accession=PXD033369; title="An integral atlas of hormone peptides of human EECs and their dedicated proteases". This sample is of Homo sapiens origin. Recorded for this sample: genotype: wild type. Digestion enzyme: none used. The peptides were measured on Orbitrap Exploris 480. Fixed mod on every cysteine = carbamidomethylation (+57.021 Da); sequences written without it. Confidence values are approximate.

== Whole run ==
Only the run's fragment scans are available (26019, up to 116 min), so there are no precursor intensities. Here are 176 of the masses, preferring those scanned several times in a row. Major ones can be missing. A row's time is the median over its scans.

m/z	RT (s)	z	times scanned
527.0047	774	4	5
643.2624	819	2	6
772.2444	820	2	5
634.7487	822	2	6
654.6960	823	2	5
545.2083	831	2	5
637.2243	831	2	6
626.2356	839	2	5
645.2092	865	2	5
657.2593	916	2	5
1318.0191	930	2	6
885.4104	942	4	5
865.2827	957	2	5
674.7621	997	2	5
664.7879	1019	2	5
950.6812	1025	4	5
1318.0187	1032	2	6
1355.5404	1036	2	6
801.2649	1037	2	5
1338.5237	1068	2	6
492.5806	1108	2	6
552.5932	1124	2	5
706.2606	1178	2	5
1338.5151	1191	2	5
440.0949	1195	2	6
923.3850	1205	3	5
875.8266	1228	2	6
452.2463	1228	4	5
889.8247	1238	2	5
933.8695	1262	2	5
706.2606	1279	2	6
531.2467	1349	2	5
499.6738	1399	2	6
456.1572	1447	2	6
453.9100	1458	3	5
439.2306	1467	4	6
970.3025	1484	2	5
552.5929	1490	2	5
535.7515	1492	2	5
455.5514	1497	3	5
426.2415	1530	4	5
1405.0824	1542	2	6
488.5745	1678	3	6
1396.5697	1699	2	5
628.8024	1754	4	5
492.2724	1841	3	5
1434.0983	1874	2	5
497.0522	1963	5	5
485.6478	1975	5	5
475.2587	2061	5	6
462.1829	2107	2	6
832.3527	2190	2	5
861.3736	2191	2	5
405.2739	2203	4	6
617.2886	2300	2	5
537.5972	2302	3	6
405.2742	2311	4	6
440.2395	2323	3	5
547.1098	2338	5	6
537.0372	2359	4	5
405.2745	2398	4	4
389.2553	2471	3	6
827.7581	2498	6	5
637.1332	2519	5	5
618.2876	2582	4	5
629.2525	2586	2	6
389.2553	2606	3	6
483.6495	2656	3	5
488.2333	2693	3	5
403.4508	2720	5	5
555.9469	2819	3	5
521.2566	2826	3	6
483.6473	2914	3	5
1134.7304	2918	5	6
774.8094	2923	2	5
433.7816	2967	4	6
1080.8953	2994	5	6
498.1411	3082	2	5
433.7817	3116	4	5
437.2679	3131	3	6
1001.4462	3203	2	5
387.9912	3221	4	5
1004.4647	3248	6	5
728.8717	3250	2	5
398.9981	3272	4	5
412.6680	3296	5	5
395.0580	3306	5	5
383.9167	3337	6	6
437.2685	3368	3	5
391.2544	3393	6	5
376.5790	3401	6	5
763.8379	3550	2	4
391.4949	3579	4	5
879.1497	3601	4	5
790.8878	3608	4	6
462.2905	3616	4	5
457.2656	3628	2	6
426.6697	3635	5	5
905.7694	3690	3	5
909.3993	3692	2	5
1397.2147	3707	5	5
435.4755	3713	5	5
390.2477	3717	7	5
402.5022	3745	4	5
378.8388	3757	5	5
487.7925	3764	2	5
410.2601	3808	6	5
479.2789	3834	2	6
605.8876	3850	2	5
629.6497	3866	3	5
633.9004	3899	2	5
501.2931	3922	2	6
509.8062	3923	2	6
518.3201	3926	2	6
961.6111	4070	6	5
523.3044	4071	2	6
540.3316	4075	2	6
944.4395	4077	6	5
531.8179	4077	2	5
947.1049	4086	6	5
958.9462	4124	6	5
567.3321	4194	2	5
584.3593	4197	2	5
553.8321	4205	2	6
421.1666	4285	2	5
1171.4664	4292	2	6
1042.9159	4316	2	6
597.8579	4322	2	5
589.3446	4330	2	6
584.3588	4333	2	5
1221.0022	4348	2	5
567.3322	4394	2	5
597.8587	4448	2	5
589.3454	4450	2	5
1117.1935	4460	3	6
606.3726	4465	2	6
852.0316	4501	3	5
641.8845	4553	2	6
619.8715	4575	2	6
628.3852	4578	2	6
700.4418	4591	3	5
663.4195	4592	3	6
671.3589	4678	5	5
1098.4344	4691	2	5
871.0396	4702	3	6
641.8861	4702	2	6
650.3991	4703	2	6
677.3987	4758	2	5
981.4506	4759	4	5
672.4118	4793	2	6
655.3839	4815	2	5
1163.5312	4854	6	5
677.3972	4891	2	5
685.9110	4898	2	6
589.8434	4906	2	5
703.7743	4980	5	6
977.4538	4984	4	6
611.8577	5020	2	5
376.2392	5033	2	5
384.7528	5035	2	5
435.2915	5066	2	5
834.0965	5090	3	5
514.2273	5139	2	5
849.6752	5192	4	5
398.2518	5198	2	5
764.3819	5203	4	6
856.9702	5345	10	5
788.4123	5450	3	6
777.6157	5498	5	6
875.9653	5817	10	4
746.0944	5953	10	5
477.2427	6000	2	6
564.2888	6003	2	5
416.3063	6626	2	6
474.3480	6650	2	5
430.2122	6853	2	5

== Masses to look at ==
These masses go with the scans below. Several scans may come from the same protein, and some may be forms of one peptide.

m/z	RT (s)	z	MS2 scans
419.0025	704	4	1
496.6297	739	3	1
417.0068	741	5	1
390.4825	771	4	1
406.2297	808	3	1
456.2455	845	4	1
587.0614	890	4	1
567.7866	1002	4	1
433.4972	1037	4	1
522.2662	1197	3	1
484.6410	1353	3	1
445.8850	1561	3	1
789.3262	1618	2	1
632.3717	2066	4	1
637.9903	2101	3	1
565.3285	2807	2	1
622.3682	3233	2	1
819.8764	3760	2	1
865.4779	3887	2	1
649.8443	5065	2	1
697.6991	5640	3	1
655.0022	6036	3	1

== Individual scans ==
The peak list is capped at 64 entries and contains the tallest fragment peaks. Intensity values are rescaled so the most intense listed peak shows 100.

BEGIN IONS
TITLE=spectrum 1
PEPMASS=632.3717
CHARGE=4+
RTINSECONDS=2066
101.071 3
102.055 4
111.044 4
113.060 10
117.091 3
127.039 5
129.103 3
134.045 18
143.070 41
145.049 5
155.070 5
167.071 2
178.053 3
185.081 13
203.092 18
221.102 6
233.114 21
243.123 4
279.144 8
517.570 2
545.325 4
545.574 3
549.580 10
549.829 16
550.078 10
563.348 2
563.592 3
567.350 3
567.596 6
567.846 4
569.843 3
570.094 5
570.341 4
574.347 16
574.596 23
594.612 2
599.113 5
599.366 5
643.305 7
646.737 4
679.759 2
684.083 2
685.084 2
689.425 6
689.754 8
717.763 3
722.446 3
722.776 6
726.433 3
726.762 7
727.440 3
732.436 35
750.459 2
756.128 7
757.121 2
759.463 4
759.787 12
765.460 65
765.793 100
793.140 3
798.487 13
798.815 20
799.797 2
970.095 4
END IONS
Best candidate: LEERDIKKTRKIKTVVQEVVD [strong, 85%]
Annotation: 765.79 [b_19 3+ iso1], 765.46 [b_19 3+], 732.44 [b_18 3+], 233.11 [y_2], 798.82 [b_20 3+ iso1], 134.05 [y_1], 798.49 [b_20 3+], 689.75 [b_17 3+ iso1], 643.31 [b_5], 689.43 [b_17 3+], 646.74 [b_16 3+], 102.06 [imm. E], 101.07 [imm. Q]

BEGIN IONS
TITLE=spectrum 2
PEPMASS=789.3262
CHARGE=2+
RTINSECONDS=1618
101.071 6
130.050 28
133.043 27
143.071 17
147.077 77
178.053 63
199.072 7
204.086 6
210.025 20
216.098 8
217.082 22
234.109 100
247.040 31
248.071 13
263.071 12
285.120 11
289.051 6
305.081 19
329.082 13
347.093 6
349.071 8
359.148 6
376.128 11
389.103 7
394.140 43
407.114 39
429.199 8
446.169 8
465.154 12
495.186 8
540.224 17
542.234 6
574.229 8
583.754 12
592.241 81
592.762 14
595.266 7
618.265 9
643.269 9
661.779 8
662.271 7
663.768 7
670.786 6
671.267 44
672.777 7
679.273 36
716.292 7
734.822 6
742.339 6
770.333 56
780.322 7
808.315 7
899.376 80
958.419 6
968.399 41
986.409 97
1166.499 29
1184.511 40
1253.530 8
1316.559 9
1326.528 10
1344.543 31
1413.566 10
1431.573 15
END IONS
Best candidate: ICEHMVESPTCSQ [very strong, 99%]
Annotation: 234.11 [y_2], 986.41 [b_8], 592.24 [y_5], 899.38 [b_7], 147.08 [y_1], 770.33 [b_6], 671.27 [b_5], 394.14 [y_3], 968.40 [b_8-H2O], 1184.51 [b_10], 679.27 [y_6], 1344.54 [b_11], 1166.50 [b_10-H2O], 130.05 [y_1-NH3], 133.04 [imm. C(cam)], 217.08 [y_2-NH3], 540.22 [b_4], 1431.57 [b_12], 592.76 [b_10 2+], 248.07 [internal CS], 583.75 [b_10-H2O 2+], 376.13 [y_3-H2O], 1413.57 [b_12-H2O], 1326.53 [b_11-H2O], 643.27 [a_5], 446.17 [internal SPTC], 574.23 [y_5-H2O], 216.10 [y_2-H2O], 495.19 [y_4], 780.32 [precursor-H2O 2+], 716.29 [b_12 2+], 672.78 [b_11 2+], 808.32 [y_7], 663.77 [b_11-H2O 2+], 101.07 [imm. Q], 958.42 [a_8], 742.34 [a_6], 542.23 [b_9 2+]

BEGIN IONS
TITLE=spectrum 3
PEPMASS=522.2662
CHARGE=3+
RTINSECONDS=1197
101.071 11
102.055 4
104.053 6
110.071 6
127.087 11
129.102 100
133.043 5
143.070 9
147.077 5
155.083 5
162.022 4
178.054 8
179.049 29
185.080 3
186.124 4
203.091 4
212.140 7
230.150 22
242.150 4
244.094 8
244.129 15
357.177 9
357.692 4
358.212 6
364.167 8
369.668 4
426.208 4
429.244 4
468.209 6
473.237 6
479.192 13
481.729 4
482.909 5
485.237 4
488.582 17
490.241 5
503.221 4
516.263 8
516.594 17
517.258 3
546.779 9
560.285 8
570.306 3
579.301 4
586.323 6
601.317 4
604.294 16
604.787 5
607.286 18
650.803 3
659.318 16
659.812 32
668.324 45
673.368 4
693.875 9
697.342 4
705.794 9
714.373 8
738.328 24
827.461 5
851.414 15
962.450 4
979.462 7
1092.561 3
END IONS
Best candidate: TKQDIQIMKDGKC [very strong, 99%]
Annotation: 668.32 [y_11 2+], 659.81 [y_11-NH3 2+], 179.05 [y_1], 738.33 [y_6], 230.15 [b_2], 607.29 [y_5], 516.59 [precursor-NH3 3+], 488.58 [y_12 3+], 659.32 [y_11-H2O 2+], 604.29 [y_10 2+], 244.13 [internal KD], 851.41 [y_7], 479.19 [y_4], 101.07 [imm. Q], 693.88 [b_12 2+], 357.18 [internal QDI], 546.78 [y_9 2+], 714.37 [b_6], 364.17 [y_3], 516.26 [precursor-H2O 3+], 244.09 [internal QD], 979.46 [y_8], 212.14 [b_2-H2O], 586.32 [b_5], 104.05 [imm. M], 473.24 [b_4], 358.21 [b_3], 133.04 [imm. C(cam)], 827.46 [b_7], 490.24 [y_8 2+], 369.67 [y_6 2+], 429.24 [internal KDGK], 357.69 [b_6 2+], 481.73 [y_8-NH3 2+], 186.12 [internal GK], 601.32 [b_10 2+], 962.45 [y_8-NH3], 242.15 [internal IQ], 697.34 [b_6-NH3], 485.24 [internal QDIQ], 426.21 [y_7 2+], 1092.56 [y_9]

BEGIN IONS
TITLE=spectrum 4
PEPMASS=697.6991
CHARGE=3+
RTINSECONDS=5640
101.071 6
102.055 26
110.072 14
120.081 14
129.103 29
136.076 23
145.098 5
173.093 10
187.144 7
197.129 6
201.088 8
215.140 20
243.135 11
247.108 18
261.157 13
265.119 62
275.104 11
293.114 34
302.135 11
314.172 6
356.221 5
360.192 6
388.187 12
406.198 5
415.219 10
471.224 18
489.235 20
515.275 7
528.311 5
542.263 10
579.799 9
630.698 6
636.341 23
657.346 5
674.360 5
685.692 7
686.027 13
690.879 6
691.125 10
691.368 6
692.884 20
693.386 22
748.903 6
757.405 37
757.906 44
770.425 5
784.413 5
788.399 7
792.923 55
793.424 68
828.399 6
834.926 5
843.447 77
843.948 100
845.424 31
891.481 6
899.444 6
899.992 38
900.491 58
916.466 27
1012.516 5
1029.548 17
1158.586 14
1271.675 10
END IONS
Best candidate: EYLTAEILELAGNAARDNK [very strong, 99%]
Annotation: 843.95 [y_16 2+ iso1], 843.45 [y_16 2+], 793.42 [y_15 2+ iso1], 265.12 [a_2], 900.49 [y_17 2+ iso1], 792.92 [y_15 2+], 757.91 [y_14 2+ iso1], 899.99 [y_17 2+], 757.41 [y_14 2+], 293.11 [b_2], 845.42 [y_8], 129.10 [y_1-H2O], 916.47 [y_9], 102.06 [a_1], 136.08 [imm. Y], 636.34 [y_12 2+], 693.39 [y_13 2+ iso1], 489.24 [b_4-H2O], 215.14 [internal LT], 692.88 [y_13 2+], 1029.55 [y_10], 1158.59 [y_11], 261.16 [y_2], 388.19 [b_3-H2O], 302.14 [internal TAE], 243.14 [internal EI], 275.10 [b_2-H2O], 173.09 [internal TA], 415.22 [internal LTAE], 1271.68 [y_12], 579.80 [y_11 2+], 201.09 [internal AE], 515.28 [y_10 2+], 788.40 [y_7], 187.14 [internal LT-CO], 197.13 [internal LT-H2O], 828.40 [y_8-NH3], 314.17 [internal AEI], 891.48 [y_17-NH3 2+], 899.44 [y_9-NH3], 356.22 [internal EIL], 674.36 [y_6], 1012.52 [y_10-NH3], 406.20 [b_3], 145.10 [internal TA-CO], 784.41 [y_15-NH3 2+]

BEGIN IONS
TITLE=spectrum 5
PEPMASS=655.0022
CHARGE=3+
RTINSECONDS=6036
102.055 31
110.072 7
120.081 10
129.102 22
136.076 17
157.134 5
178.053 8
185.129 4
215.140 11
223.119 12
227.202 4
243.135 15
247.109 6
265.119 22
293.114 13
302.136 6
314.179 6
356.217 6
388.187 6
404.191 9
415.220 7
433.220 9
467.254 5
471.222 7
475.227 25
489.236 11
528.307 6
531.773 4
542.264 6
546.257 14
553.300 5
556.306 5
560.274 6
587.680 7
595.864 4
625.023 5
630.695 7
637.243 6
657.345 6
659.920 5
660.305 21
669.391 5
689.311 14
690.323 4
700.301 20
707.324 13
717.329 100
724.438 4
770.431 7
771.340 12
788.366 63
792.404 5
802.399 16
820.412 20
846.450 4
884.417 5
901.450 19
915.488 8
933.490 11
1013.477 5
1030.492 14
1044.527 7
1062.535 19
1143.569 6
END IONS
Compared with scan 4, this peptide measures about 128.09 Da lighter. The peaks in common include that scan's b_2. Moved by the same mass: scan 4's y_6 to 546.26 (y_5 here), y_7 to 660.31 (y_6 here), y_8 to 717.33 (y_7 here), y_9 to 788.37 (y_8 here), y_10 to 901.45 (y_9 here).
Best candidate: EYLTAEILELAGNAARDN [very strong, 99%]
Annotation: 717.33 [y_7], 788.37 [y_8], 102.06 [a_1], 475.23 [y_4], 265.12 [a_2], 660.31 [y_6], 820.41 [b_7], 700.30 [y_7-NH3], 1062.54 [b_9], 901.45 [y_9], 136.08 [imm. Y], 802.40 [b_7-H2O], 243.14 [internal EI], 1030.49 [y_10], 689.31 [b_6-H2O], 546.26 [y_5], 293.11 [b_2], 707.32 [b_6], 771.34 [y_8-NH3], 489.24 [b_4-H2O], 215.14 [internal LT], 933.49 [b_8], 404.19 [y_3], 915.49 [b_8-H2O], 1044.53 [b_9-H2O], 415.22 [internal LTAE], 302.14 [internal TAE], 1143.57 [y_11], 388.19 [b_3-H2O], 356.22 [internal EIL], 560.27 [b_5-H2O], 884.42 [y_9-NH3], 157.13 [internal LA-CO], 1013.48 [y_10-NH3], 185.13 [internal LA]

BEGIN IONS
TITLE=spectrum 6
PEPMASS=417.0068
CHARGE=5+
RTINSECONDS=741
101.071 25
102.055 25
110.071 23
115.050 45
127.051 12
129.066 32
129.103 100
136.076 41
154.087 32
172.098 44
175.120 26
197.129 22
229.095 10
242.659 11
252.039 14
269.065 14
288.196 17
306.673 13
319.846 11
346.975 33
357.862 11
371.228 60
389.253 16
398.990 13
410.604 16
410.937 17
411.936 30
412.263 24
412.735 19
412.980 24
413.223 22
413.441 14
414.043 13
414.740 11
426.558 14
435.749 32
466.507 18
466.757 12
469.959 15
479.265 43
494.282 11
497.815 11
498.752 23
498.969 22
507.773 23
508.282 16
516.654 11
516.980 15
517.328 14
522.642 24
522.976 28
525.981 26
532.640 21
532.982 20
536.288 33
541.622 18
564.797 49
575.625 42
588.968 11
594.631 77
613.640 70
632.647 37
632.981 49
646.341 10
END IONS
Best candidate: AGGGGGGGRYYGGGSEGGRAPKR [very strong, 99%]
Annotation: 594.63 [y_18 3+], 613.64 [y_19 3+], 371.23 [y_7 2+], 564.80 [y_12 2+], 632.98 [y_20 3+ iso1], 479.27 [y_9 2+], 575.63 [y_17 3+], 136.08 [imm. Y], 632.65 [y_20 3+], 536.29 [y_11 2+], 129.07 [b_2], 435.75 [y_8 2+], 175.12 [y_1], 101.07 [a_2], 102.06 [imm. E], 507.77 [y_10 2+], 357.86 [y_11 3+], 319.85 [y_9 3+], 229.10 [internal GGGG]

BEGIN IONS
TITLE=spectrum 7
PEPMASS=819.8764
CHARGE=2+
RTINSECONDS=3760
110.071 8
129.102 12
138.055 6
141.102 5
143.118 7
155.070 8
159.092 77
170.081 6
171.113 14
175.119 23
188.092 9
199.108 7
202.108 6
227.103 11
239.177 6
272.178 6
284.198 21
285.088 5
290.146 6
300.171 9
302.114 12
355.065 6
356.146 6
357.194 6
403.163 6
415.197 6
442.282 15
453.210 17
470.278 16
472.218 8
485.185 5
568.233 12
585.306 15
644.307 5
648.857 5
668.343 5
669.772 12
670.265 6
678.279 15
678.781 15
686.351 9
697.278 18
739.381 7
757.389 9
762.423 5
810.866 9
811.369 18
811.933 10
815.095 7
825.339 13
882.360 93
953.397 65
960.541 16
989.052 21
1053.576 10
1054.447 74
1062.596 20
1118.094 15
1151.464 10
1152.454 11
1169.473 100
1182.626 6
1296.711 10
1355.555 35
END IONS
Best candidate: LGLWDTAGQEDYDR [very strong, 99%]
Annotation: 1169.47 [y_10], 882.36 [y_7], 159.09 [imm. W], 1054.45 [y_9], 953.40 [y_8], 1355.56 [y_11], 175.12 [y_1], 284.20 [b_3], 697.28 [y_5], 811.37 [precursor-NH3 2+], 453.21 [y_3], 470.28 [b_4], 678.78 [y_11 2+ iso1], 678.28 [y_11 2+], 585.31 [b_5], 442.28 [a_4], 171.11 [b_2], 825.34 [y_6], 669.77 [y_11-NH3 2+], 302.11 [internal WD], 568.23 [y_4], 1152.45 [y_10-NH3], 1151.46 [y_10-H2O], 810.87 [precursor-H2O 2+], 300.17 [internal LW], 757.39 [b_7], 686.35 [b_6], 472.22 [internal GLWD], 143.12 [a_2], 739.38 [b_7-H2O], 290.15 [y_2], 415.20 [internal LWD], 357.19 [internal GLW], 272.18 [internal LW-CO], 403.16 [internal WDT], 668.34 [b_6-H2O]

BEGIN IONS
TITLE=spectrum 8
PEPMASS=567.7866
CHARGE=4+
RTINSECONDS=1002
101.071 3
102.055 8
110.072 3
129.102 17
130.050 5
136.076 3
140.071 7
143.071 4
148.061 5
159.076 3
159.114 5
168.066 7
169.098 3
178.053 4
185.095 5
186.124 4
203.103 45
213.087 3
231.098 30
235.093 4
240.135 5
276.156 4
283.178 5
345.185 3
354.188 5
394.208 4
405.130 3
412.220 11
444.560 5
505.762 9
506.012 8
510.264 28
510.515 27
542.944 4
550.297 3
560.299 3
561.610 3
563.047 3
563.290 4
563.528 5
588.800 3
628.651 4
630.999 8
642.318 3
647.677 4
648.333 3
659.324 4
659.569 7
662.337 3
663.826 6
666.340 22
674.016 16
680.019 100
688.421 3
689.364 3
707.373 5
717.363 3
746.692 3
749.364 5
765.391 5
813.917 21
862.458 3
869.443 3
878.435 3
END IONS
Best candidate: TEPGKEPPTPDKEISEKEKE [very strong, 99%]
Annotation: 680.02 [y_18 3+], 203.10 [y_3 2+], 231.10 [b_2], 510.26 [y_18 4+], 510.52 [y_18 4+ iso1], 666.34 [y_11 2+], 813.92 [y_14 2+], 412.22 [internal EPGK], 102.06 [imm. E], 765.39 [y_13 2+], 148.06 [y_1], 130.05 [y_1-H2O], 749.36 [y_6], 283.18 [internal PGK], 563.53 [precursor-NH3 4+], 444.56 [y_11 3+], 563.29 [precursor-H2O 4+], 186.12 [internal GK], 542.94 [y_14 3+], 276.16 [y_2], 560.30 [y_9 2+], 862.46 [y_7], 642.32 [b_6], 878.44 [y_15 2+], 213.09 [b_2-H2O], 662.34 [y_5]

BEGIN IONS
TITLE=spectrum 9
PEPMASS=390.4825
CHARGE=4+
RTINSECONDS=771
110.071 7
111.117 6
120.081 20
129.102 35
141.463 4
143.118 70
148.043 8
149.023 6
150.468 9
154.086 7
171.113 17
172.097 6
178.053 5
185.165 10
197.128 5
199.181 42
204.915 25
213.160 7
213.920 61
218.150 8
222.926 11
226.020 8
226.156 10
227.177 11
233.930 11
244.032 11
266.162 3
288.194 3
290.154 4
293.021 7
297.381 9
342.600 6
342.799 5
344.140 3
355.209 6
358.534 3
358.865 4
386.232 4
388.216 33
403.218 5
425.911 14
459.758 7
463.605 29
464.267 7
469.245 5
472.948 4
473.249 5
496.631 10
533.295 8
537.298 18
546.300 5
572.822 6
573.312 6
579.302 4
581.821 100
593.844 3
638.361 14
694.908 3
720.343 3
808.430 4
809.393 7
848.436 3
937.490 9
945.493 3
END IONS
Best candidate: AVLLPKKTESHHKA [very strong, 99%]
Annotation: 581.82 [y_10 2+], 143.12 [a_2], 199.18 [internal LL-CO], 388.22 [y_10 3+], 463.61 [y_12 3+], 171.11 [b_2], 638.36 [y_11 2+], 425.91 [y_11 3+], 227.18 [internal LL], 226.16 [internal PK], 496.63 [y_13 3+], 185.17 [internal VL-CO], 937.49 [y_8], 533.30 [y_9 2+], 218.15 [y_2], 110.07 [imm. H], 809.39 [y_7], 213.16 [internal VL], 573.31 [y_10-NH3 2+], 355.21 [y_3], 572.82 [y_10-H2O 2+], 469.25 [y_8 2+], 403.22 [internal HHK], 290.15 [y_5 2+], 579.30 [y_5], 694.91 [y_12 2+], 266.16 [internal HK]

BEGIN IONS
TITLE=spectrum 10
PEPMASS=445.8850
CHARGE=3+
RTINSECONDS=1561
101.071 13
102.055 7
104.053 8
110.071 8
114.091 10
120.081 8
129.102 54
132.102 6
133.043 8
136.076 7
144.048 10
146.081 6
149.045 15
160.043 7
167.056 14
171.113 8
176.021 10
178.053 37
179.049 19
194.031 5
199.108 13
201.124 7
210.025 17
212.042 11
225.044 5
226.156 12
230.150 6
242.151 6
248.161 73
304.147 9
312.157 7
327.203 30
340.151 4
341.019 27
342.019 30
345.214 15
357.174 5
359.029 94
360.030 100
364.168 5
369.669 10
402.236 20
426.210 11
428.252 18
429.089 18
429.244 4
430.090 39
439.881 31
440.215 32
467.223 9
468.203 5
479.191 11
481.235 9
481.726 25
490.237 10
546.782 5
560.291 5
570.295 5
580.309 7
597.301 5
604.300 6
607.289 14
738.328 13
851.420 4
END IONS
Relative to scan 3, this peptide measures about 229.14 Da lighter. Recurring here: scan 3's y_5, y_6, y_6 2+, y_7, y_7 2+, y_8 2+, y_9 2+ and y_10 2+. Moved by the same mass: scan 3's b_5 to 357.17 (b_3 here).
Best candidate: QDIQIMKDGKC [very strong, 99%]
Annotation: 440.22 [precursor-NH3 3+], 439.88 [precursor-H2O 3+], 481.73 [y_8-NH3 2+], 179.05 [y_1], 607.29 [y_5], 101.07 [a_1], 738.33 [y_6], 426.21 [y_7 2+], 479.19 [y_4], 490.24 [y_8 2+], 369.67 [y_6 2+], 481.24 [y_8-H2O 2+], 467.22 [b_4-H2O], 304.15 [y_5 2+], 104.05 [imm. M], 133.04 [imm. C(cam)], 580.31 [b_5-H2O], 604.30 [y_10 2+], 468.20 [b_4-NH3], 570.30 [b_10-H2O 2+], 546.78 [y_9 2+], 364.17 [y_3], 357.17 [b_3], 340.15 [b_3-NH3], 851.42 [y_7], 429.24 [internal KDGK]

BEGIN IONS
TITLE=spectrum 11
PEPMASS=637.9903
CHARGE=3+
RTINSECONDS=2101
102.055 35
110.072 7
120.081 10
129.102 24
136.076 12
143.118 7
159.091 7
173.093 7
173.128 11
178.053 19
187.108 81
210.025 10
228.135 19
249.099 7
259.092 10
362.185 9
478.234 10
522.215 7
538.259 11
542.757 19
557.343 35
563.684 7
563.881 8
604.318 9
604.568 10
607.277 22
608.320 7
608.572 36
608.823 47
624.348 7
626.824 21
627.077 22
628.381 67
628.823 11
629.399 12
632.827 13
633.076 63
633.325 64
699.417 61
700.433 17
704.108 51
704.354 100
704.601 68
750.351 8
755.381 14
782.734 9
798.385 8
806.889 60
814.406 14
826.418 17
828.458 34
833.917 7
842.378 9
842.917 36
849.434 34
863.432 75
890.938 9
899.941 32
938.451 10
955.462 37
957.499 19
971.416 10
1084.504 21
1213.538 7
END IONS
Best candidate: INANRADAEEEAATRIPA [very strong, 99%]
Annotation: 187.11 [y_2], 863.43 [b_16 2+], 628.38 [y_6], 699.42 [y_7], 806.89 [b_15 2+], 955.46 [b_9], 842.92 [y_16 2+], 102.06 [imm. E], 557.34 [y_5], 828.46 [y_8], 899.94 [y_17 2+], 607.28 [b_11 2+], 1084.50 [b_10], 228.14 [b_2], 957.50 [y_9], 542.76 [b_10 2+], 826.42 [b_8], 755.38 [b_7], 478.23 [b_9 2+], 259.09 [internal EE], 890.94 [y_17-H2O 2+], 173.09 [internal AT], 1213.54 [b_11], 833.92 [y_16-H2O 2+]

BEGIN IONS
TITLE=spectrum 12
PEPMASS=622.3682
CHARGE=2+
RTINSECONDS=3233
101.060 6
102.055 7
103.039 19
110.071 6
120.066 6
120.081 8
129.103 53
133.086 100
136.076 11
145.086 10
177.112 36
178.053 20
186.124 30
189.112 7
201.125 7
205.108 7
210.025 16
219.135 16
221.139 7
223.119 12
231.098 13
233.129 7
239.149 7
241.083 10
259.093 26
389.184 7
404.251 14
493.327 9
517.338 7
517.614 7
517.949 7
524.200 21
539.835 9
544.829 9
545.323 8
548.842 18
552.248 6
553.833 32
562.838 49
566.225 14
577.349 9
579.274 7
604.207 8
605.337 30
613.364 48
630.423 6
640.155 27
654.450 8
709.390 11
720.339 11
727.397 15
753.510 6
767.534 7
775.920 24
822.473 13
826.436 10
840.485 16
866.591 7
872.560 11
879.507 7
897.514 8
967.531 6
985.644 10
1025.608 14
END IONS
Best candidate: EELNKLLGKVT [very strong, 99%]
Annotation: 562.84 [b_10 2+], 613.36 [precursor-H2O 2+], 553.83 [b_10-H2O 2+], 259.09 [b_2], 548.84 [y_10-H2O 2+], 840.49 [b_7], 219.14 [y_2], 727.40 [b_6], 404.25 [y_4], 1025.61 [b_9], 231.10 [a_2], 822.47 [b_7-H2O], 709.39 [b_6-H2O], 872.56 [y_8], 241.08 [b_2-H2O], 985.64 [y_9], 493.33 [y_9 2+], 897.51 [b_8], 517.34 [y_5], 201.13 [y_2-H2O], 102.06 [a_1], 879.51 [b_8-H2O], 630.42 [y_6], 120.07 [y_1]

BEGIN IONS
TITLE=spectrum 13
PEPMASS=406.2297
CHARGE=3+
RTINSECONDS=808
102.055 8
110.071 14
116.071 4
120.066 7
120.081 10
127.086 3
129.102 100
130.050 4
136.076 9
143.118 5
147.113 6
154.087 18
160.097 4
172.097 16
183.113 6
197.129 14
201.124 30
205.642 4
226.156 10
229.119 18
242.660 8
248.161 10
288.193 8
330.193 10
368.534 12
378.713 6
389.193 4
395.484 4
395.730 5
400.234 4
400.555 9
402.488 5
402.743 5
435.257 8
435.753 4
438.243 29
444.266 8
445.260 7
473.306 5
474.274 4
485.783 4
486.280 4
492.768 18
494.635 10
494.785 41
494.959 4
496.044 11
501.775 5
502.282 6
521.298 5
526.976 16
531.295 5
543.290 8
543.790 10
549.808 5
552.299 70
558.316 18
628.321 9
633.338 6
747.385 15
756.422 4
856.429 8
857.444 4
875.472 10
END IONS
Best candidate: IDIKNCPKKT [very strong, 99%]
Annotation: 552.30 [y_9 2+], 494.79 [y_8 2+], 201.12 [a_2], 438.24 [y_7 2+], 229.12 [b_2], 747.39 [y_6], 368.53 [y_9 3+], 330.19 [y_8 3+], 248.16 [y_2], 543.79 [y_9-NH3 2+], 875.47 [y_7], 400.56 [precursor-NH3 3+], 102.06 [y_1-H2O], 543.29 [y_9-H2O 2+], 120.07 [y_1], 633.34 [y_5], 473.31 [y_4], 116.07 [y_2-NH3 2+], 485.78 [y_8-H2O 2+]

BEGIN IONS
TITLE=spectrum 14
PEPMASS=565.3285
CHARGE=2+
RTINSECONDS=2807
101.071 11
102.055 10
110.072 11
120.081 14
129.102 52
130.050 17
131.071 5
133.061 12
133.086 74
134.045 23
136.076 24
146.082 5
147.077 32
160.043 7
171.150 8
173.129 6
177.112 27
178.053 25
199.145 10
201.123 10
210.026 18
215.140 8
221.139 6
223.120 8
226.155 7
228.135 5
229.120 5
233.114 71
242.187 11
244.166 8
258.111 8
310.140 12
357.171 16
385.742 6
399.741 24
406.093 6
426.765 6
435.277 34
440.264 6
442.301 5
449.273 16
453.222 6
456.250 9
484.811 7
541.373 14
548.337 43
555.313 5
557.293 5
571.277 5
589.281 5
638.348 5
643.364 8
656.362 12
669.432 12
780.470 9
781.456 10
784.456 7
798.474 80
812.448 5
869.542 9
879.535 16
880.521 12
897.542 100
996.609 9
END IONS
Best candidate: IKTVVQEVVD [very strong, 98%]
Annotation: 897.54 [b_8], 798.47 [b_7], 233.11 [y_2], 399.74 [b_7 2+], 134.05 [y_1], 879.54 [b_8-H2O], 449.27 [b_8 2+], 541.37 [b_5], 669.43 [b_6], 880.52 [b_8-NH3], 242.19 [b_2], 101.07 [imm. Q], 102.06 [imm. E], 201.12 [internal TV], 199.15 [internal VV], 996.61 [b_9], 456.25 [internal VVQE], 869.54 [a_8], 780.47 [b_7-H2O], 258.11 [internal QE], 171.15 [internal VV-CO], 440.26 [b_8-H2O 2+], 173.13 [internal TV-CO], 589.28 [y_5], 228.14 [internal VQ], 442.30 [b_4], 229.12 [internal EV], 571.28 [y_5-H2O]

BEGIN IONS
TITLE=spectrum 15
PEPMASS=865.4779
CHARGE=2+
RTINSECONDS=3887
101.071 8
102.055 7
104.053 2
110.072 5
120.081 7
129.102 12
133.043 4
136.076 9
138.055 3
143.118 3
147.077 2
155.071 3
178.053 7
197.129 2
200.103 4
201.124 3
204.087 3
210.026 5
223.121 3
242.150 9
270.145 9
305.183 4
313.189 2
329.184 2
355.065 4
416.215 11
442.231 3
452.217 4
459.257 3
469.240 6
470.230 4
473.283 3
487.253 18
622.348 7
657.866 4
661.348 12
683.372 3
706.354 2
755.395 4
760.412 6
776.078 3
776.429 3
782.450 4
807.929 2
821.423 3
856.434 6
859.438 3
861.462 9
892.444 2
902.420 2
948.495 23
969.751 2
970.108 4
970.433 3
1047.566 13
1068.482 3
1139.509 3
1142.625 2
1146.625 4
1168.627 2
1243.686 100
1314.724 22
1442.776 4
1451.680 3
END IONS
Best candidate: SSLQAPVVSTVGMQRLG [strong, 90%]
Annotation: 1243.69 [y_12], 948.50 [y_9], 1314.72 [y_13], 487.25 [b_5], 1047.57 [y_10], 661.35 [y_6], 416.22 [b_4], 242.15 [internal LQ], 861.46 [y_8], 270.15 [b_3-H2O], 101.07 [imm. Q], 622.35 [y_12 2+], 469.24 [b_5-H2O], 760.41 [y_7], 1442.78 [y_14], 470.23 [b_5-NH3], 782.45 [b_8], 1146.63 [y_11], 657.87 [y_13 2+], 200.10 [internal QA], 459.26 [a_5], 473.28 [y_4], 201.12 [internal SL], 683.37 [b_7], 197.13 [internal PV], 104.05 [imm. M], 147.08 [a_2], 313.19 [internal LQA], 329.18 [internal SLQ]

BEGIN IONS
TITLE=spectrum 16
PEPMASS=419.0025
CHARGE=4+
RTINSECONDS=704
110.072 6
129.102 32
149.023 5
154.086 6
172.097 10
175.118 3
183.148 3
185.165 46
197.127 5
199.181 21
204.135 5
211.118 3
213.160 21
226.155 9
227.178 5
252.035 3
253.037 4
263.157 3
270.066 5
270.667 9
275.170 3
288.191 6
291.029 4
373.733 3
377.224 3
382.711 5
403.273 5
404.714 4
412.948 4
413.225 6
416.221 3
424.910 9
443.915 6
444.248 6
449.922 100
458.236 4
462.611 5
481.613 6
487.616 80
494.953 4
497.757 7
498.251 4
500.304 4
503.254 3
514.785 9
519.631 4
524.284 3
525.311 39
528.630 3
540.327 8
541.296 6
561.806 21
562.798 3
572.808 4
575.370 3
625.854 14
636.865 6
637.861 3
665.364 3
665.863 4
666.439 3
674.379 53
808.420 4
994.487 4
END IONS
Best candidate: VLLPKKTESHHKAKG [very strong, 99%]
Annotation: 449.92 [y_12 3+], 487.62 [y_13 3+], 674.38 [y_12 2+], 185.17 [a_2], 525.31 [y_14 3+], 199.18 [internal LL-CO], 561.81 [y_10 2+], 213.16 [b_2], 625.85 [y_11 2+], 270.67 [y_5 2+], 226.16 [internal PK], 540.33 [y_5], 497.76 [y_9 2+], 110.07 [imm. H], 382.71 [y_7 2+], 204.14 [y_2], 227.18 [internal LL], 665.86 [y_12-NH3 2+], 275.17 [y_3]

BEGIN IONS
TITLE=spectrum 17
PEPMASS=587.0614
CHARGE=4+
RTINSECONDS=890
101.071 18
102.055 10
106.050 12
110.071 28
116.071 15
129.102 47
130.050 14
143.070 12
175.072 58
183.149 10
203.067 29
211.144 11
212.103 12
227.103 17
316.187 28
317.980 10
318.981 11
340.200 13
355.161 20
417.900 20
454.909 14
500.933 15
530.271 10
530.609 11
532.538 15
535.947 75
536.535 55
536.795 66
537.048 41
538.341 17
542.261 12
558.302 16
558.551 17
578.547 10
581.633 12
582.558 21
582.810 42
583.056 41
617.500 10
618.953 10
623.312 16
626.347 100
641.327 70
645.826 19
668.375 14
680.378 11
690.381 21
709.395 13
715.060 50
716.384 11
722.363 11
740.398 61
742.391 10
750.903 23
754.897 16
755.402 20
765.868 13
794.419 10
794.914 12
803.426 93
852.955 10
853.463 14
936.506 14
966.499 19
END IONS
Best candidate: DSPNKVVPEQPSRKDHSKPIS [very strong, 99%]
Annotation: 626.35 [y_11 2+], 803.43 [y_14 2+], 535.95 [y_14 3+], 641.33 [b_6], 740.40 [b_7], 175.07 [a_2], 715.06 [y_19 3+], 582.81 [precursor-NH3 4+], 583.06 [precursor-NH3 4+ iso1], 203.07 [b_2], 110.07 [imm. H], 316.19 [y_3], 582.56 [precursor-H2O 4+], 690.38 [y_12 2+], 755.40 [y_13 2+ iso1], 417.90 [y_11 3+], 355.16 [internal PEQ], 966.50 [b_9], 101.07 [imm. Q], 227.10 [internal PE], 558.55 [y_20 4+ iso1], 558.30 [y_20 4+], 623.31 [b_6-H2O], 754.90 [y_13 2+], 668.38 [y_6], 853.46 [y_15 2+ iso1], 340.20 [internal PNK], 542.26 [b_5], 794.91 [y_14-NH3 2+], 106.05 [y_1], 212.10 [internal PN], 211.14 [internal PI], 183.15 [internal PI-CO], 852.96 [y_15 2+], 102.06 [imm. E], 794.42 [y_14-H2O 2+]

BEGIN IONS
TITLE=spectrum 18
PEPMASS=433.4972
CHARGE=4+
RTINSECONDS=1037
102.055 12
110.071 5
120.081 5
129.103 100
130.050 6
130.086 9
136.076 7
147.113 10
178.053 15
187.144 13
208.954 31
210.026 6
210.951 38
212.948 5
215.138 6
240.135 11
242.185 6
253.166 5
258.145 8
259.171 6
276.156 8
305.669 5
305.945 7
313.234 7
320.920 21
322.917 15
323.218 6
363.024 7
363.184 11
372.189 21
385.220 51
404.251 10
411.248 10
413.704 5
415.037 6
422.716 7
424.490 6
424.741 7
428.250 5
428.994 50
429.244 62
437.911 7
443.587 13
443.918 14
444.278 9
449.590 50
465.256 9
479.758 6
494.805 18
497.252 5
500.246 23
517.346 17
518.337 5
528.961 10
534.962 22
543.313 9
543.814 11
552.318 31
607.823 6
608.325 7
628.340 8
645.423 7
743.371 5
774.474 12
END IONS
Best candidate: LRDDKDTIEKLKEK [very strong, 99%]
Annotation: 129.10 [y_1-H2O], 429.24 [precursor-NH3 4+], 385.22 [b_3], 449.59 [y_11 3+], 428.99 [precursor-H2O 4+], 552.32 [y_9 2+], 500.25 [b_4], 372.19 [b_6 2+], 494.81 [y_8 2+], 187.14 [internal TI-CO], 774.47 [y_6], 102.06 [imm. E], 543.81 [y_9-NH3 2+], 363.18 [b_6-H2O 2+], 147.11 [y_1], 404.25 [y_3], 528.96 [b_13 3+], 411.25 [y_10 3+], 130.09 [y_1-NH3], 444.28 [y_7 2+], 543.31 [y_9-H2O 2+], 628.34 [b_5], 276.16 [y_2], 258.15 [y_2-H2O], 422.72 [b_7 2+], 645.42 [y_5], 608.33 [b_10 2+ iso1], 607.82 [b_10 2+], 215.14 [internal TI], 259.17 [y_4 2+], 242.19 [internal KL], 323.22 [y_5 2+], 253.17 [b_2-NH3], 413.70 [b_7-H2O 2+], 743.37 [b_6], 305.67 [b_5-H2O 2+]

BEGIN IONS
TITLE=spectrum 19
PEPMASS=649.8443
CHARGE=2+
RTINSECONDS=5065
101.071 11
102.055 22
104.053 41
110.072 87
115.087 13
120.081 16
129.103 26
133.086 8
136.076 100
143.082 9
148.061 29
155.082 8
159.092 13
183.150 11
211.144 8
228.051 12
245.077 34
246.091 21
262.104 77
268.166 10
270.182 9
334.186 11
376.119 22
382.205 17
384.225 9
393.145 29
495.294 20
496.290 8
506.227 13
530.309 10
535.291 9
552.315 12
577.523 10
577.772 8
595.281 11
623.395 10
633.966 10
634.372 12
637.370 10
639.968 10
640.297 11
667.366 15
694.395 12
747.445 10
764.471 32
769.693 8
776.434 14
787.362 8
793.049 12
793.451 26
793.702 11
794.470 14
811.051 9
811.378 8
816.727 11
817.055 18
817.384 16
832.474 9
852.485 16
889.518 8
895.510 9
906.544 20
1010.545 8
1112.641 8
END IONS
Best candidate: AAPGLNLGVIMNE [very strong, 99%]
Annotation: 262.10 [y_2], 104.05 [imm. M], 245.08 [y_2-NH3], 393.15 [y_3], 148.06 [y_1], 793.45 [b_9], 376.12 [y_3-NH3], 102.06 [imm. E], 495.29 [internal PGLNL], 906.54 [b_10], 776.43 [b_9-NH3], 506.23 [y_4], 115.09 [a_2], 694.40 [b_8], 552.32 [internal PGLNLG], 637.37 [b_7], 268.17 [internal PGL], 143.08 [b_2], 384.23 [internal NLGV], 270.18 [internal LGV], 889.52 [b_10-NH3]

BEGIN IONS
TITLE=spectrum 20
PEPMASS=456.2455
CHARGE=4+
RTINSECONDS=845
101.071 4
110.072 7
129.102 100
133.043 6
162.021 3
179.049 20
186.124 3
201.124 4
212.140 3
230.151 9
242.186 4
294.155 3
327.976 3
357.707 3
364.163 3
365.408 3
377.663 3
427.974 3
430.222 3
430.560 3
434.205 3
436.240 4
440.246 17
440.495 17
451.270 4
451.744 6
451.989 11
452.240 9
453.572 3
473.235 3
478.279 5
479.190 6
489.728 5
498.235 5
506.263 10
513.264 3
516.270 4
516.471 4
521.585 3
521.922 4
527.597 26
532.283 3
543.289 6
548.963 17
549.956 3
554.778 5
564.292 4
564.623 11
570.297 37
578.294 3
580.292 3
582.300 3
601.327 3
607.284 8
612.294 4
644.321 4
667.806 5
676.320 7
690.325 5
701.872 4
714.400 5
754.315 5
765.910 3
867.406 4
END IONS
Compared with scan 3, this peptide measures about 257.18 Da heavier. Recurring here: that scan's y_1, y_3, y_4 and y_5.
Best candidate: IKTKQDIQIM[+15.9949]KDGKC [very strong, 99%]
Annotation: 570.30 [y_14 3+], 527.60 [y_13 3+], 179.05 [y_1], 440.25 [precursor-CH4SO 4+], 440.50 [precursor-CH4SO 4+ iso1], 451.99 [precursor-NH3 4+], 452.24 [precursor-NH3 4+ iso1], 607.28 [y_5], 676.32 [y_11 2+], 479.19 [y_4], 451.74 [precursor-H2O 4+], 133.04 [imm. C(cam)], 554.78 [y_9 2+], 478.28 [b_8 2+], 667.81 [y_11-NH3 2+], 690.33 [y_6-CH4SO], 754.32 [y_6], 498.24 [y_8 2+], 489.73 [y_8-NH3 2+], 101.07 [imm. Q], 612.29 [y_10 2+], 867.41 [y_7], 242.19 [b_2], 644.32 [y_11-CH4SO 2+], 434.21 [y_7 2+], 427.97 [y_14 4+], 473.24 [internal TKQD], 364.16 [y_3], 377.66 [y_6 2+], 357.71 [b_6 2+], 580.29 [y_10-CH4SO 2+]

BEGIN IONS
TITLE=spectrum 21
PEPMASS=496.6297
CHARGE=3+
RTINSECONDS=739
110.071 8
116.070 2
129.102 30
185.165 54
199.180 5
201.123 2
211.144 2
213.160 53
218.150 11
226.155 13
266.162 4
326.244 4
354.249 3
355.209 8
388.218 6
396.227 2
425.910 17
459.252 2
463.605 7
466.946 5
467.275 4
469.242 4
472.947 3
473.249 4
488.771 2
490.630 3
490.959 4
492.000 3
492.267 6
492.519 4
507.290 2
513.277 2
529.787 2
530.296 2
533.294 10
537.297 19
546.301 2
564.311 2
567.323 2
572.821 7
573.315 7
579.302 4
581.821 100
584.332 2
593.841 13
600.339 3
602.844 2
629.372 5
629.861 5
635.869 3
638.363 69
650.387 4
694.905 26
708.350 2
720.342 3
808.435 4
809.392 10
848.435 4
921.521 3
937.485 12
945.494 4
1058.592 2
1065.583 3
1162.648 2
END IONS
Against scan 9, this peptide measures about 71.03 Da lighter. The peaks in common include that scan's y_8 2+, y_9 2+, y_10 2+, y_10 3+, y_11 2+, y_11 3+, y_12 2+ and y_12 3+.
Best candidate: VLLPKKTESHHKA [very strong, 99%]
Annotation: 581.82 [y_10 2+], 638.36 [y_11 2+], 185.17 [a_2], 213.16 [b_2], 694.91 [y_12 2+], 425.91 [y_11 3+], 226.16 [internal PK], 937.49 [y_8], 218.15 [y_2], 809.39 [y_7], 533.29 [y_9 2+], 355.21 [y_3], 110.07 [imm. H], 463.61 [y_12 3+], 572.82 [y_10-H2O 2+], 388.22 [y_10 3+], 492.27 [y_4], 579.30 [y_5], 469.24 [y_8 2+], 326.24 [b_3], 266.16 [internal HK], 490.63 [precursor-H2O 3+], 1065.58 [y_9], 635.87 [b_11 2+], 354.25 [internal PKK], 201.12 [y_2-NH3], 211.14 [internal LP], 708.35 [y_6]

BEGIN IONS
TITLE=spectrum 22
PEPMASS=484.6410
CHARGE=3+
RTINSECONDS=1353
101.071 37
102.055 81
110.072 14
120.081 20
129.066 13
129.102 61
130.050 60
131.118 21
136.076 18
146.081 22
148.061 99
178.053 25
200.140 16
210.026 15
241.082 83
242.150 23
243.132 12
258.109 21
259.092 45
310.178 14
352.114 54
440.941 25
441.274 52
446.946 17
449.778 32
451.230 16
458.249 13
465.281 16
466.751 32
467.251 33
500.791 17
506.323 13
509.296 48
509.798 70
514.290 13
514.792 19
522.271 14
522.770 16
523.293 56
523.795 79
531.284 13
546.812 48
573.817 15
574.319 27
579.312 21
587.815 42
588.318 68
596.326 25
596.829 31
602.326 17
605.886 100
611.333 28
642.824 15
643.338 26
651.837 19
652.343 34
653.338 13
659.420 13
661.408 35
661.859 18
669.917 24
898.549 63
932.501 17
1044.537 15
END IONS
Best candidate: IQAKIPGLKRKAE [strong, 90%]
Annotation: 605.89 [y_11 2+], 148.06 [y_1], 102.06 [imm. E], 898.55 [y_8], 130.05 [y_1-H2O], 101.07 [imm. Q], 661.41 [y_12-NH3 2+], 449.78 [y_8 2+], 669.92 [y_12 2+], 242.15 [b_2], 446.95 [y_12 3+], 506.32 [y_9 2+]

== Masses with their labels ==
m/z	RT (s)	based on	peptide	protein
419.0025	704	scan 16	VLLPKKTESHHKAKG	H2AC7 (or a close relative)
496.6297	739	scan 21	VLLPKKTESHHKA	H2AC7 (or a close relative)
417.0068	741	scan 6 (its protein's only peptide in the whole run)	AGGGGGGGRYYGGGSEGGRAPKR	HNRNPL (rests on one peptide)
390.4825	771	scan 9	AVLLPKKTESHHKA	H2AC7 (or a close relative)
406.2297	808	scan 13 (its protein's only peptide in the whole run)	IDIKNCPKKT	F5 (rests on one peptide)
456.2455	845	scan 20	IKTKQDIQIM[+15.9949]KDGKC	SPINK4
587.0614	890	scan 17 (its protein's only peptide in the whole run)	DSPNKVVPEQPSRKDHSKPIS	TGOLN2 (rests on one peptide)
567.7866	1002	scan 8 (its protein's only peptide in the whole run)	TEPGKEPPTPDKEISEKEKE	LMAN1 (rests on one peptide)
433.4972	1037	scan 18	LRDDKDTIEKLKEK	RAC1 (or a close relative)
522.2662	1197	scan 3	TKQDIQIMKDGKC	SPINK4
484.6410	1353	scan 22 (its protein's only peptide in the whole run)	IQAKIPGLKRKAE	RTN4 (rests on one peptide)
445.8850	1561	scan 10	QDIQIMKDGKC	SPINK4
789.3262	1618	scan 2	ICEHMVESPTCSQ	SPINK4
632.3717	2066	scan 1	LEERDIKKTRKIKTVVQEVVD	KRT20 (or a close relative)
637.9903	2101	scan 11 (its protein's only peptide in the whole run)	INANRADAEEEAATRIPA	DYNC1I2 (rests on one peptide)
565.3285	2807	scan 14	IKTVVQEVVD	KRT20 (or a close relative)
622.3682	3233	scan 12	EELNKLLGKVT	H2AC7 (or a close relative)
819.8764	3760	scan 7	LGLWDTAGQEDYDR	RAC1 (or a close relative)
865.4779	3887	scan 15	SSLQAPVVSTVGMQRLG	KRT20 (or a close relative)
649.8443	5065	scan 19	AAPGLNLGVIMNE	KRT20 (or a close relative)
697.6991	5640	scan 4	EYLTAEILELAGNAARDNK	H2AC7 (or a close relative)
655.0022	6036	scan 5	EYLTAEILELAGNAARDN	H2AC7 (or a close relative)

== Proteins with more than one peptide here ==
- Scans 1, 14, 15 and 19: 4 peptides of Keratin, type I cytoskeletal 20 (KRT20, P35900). These scans cover residues 14-30, 229-241 and 389-409 of its 424 residues.
- Scans 2, 3, 10 and 20: 4 peptides of Serine protease inhibitor Kazal-type 4 (SPINK4, O60575). These scans cover residues 36-48 and 72-86 of its 86 residues.
- Scans 4, 5, 9, 12, 16 and 21: 6 peptides of Histone H2A type 1-D (H2AC7, P20671). These scans cover residues 57-75, 92-102 and 114-129 of its 130 residues. Each could also come from a close relative.
- Scans 7 and 18: 2 peptides of Ras-related C3 botulinum toxin substrate 1 (RAC1, P63000). These scans cover residues 53-66 and 119-132 of its 192 residues. Each could also come from a close relative.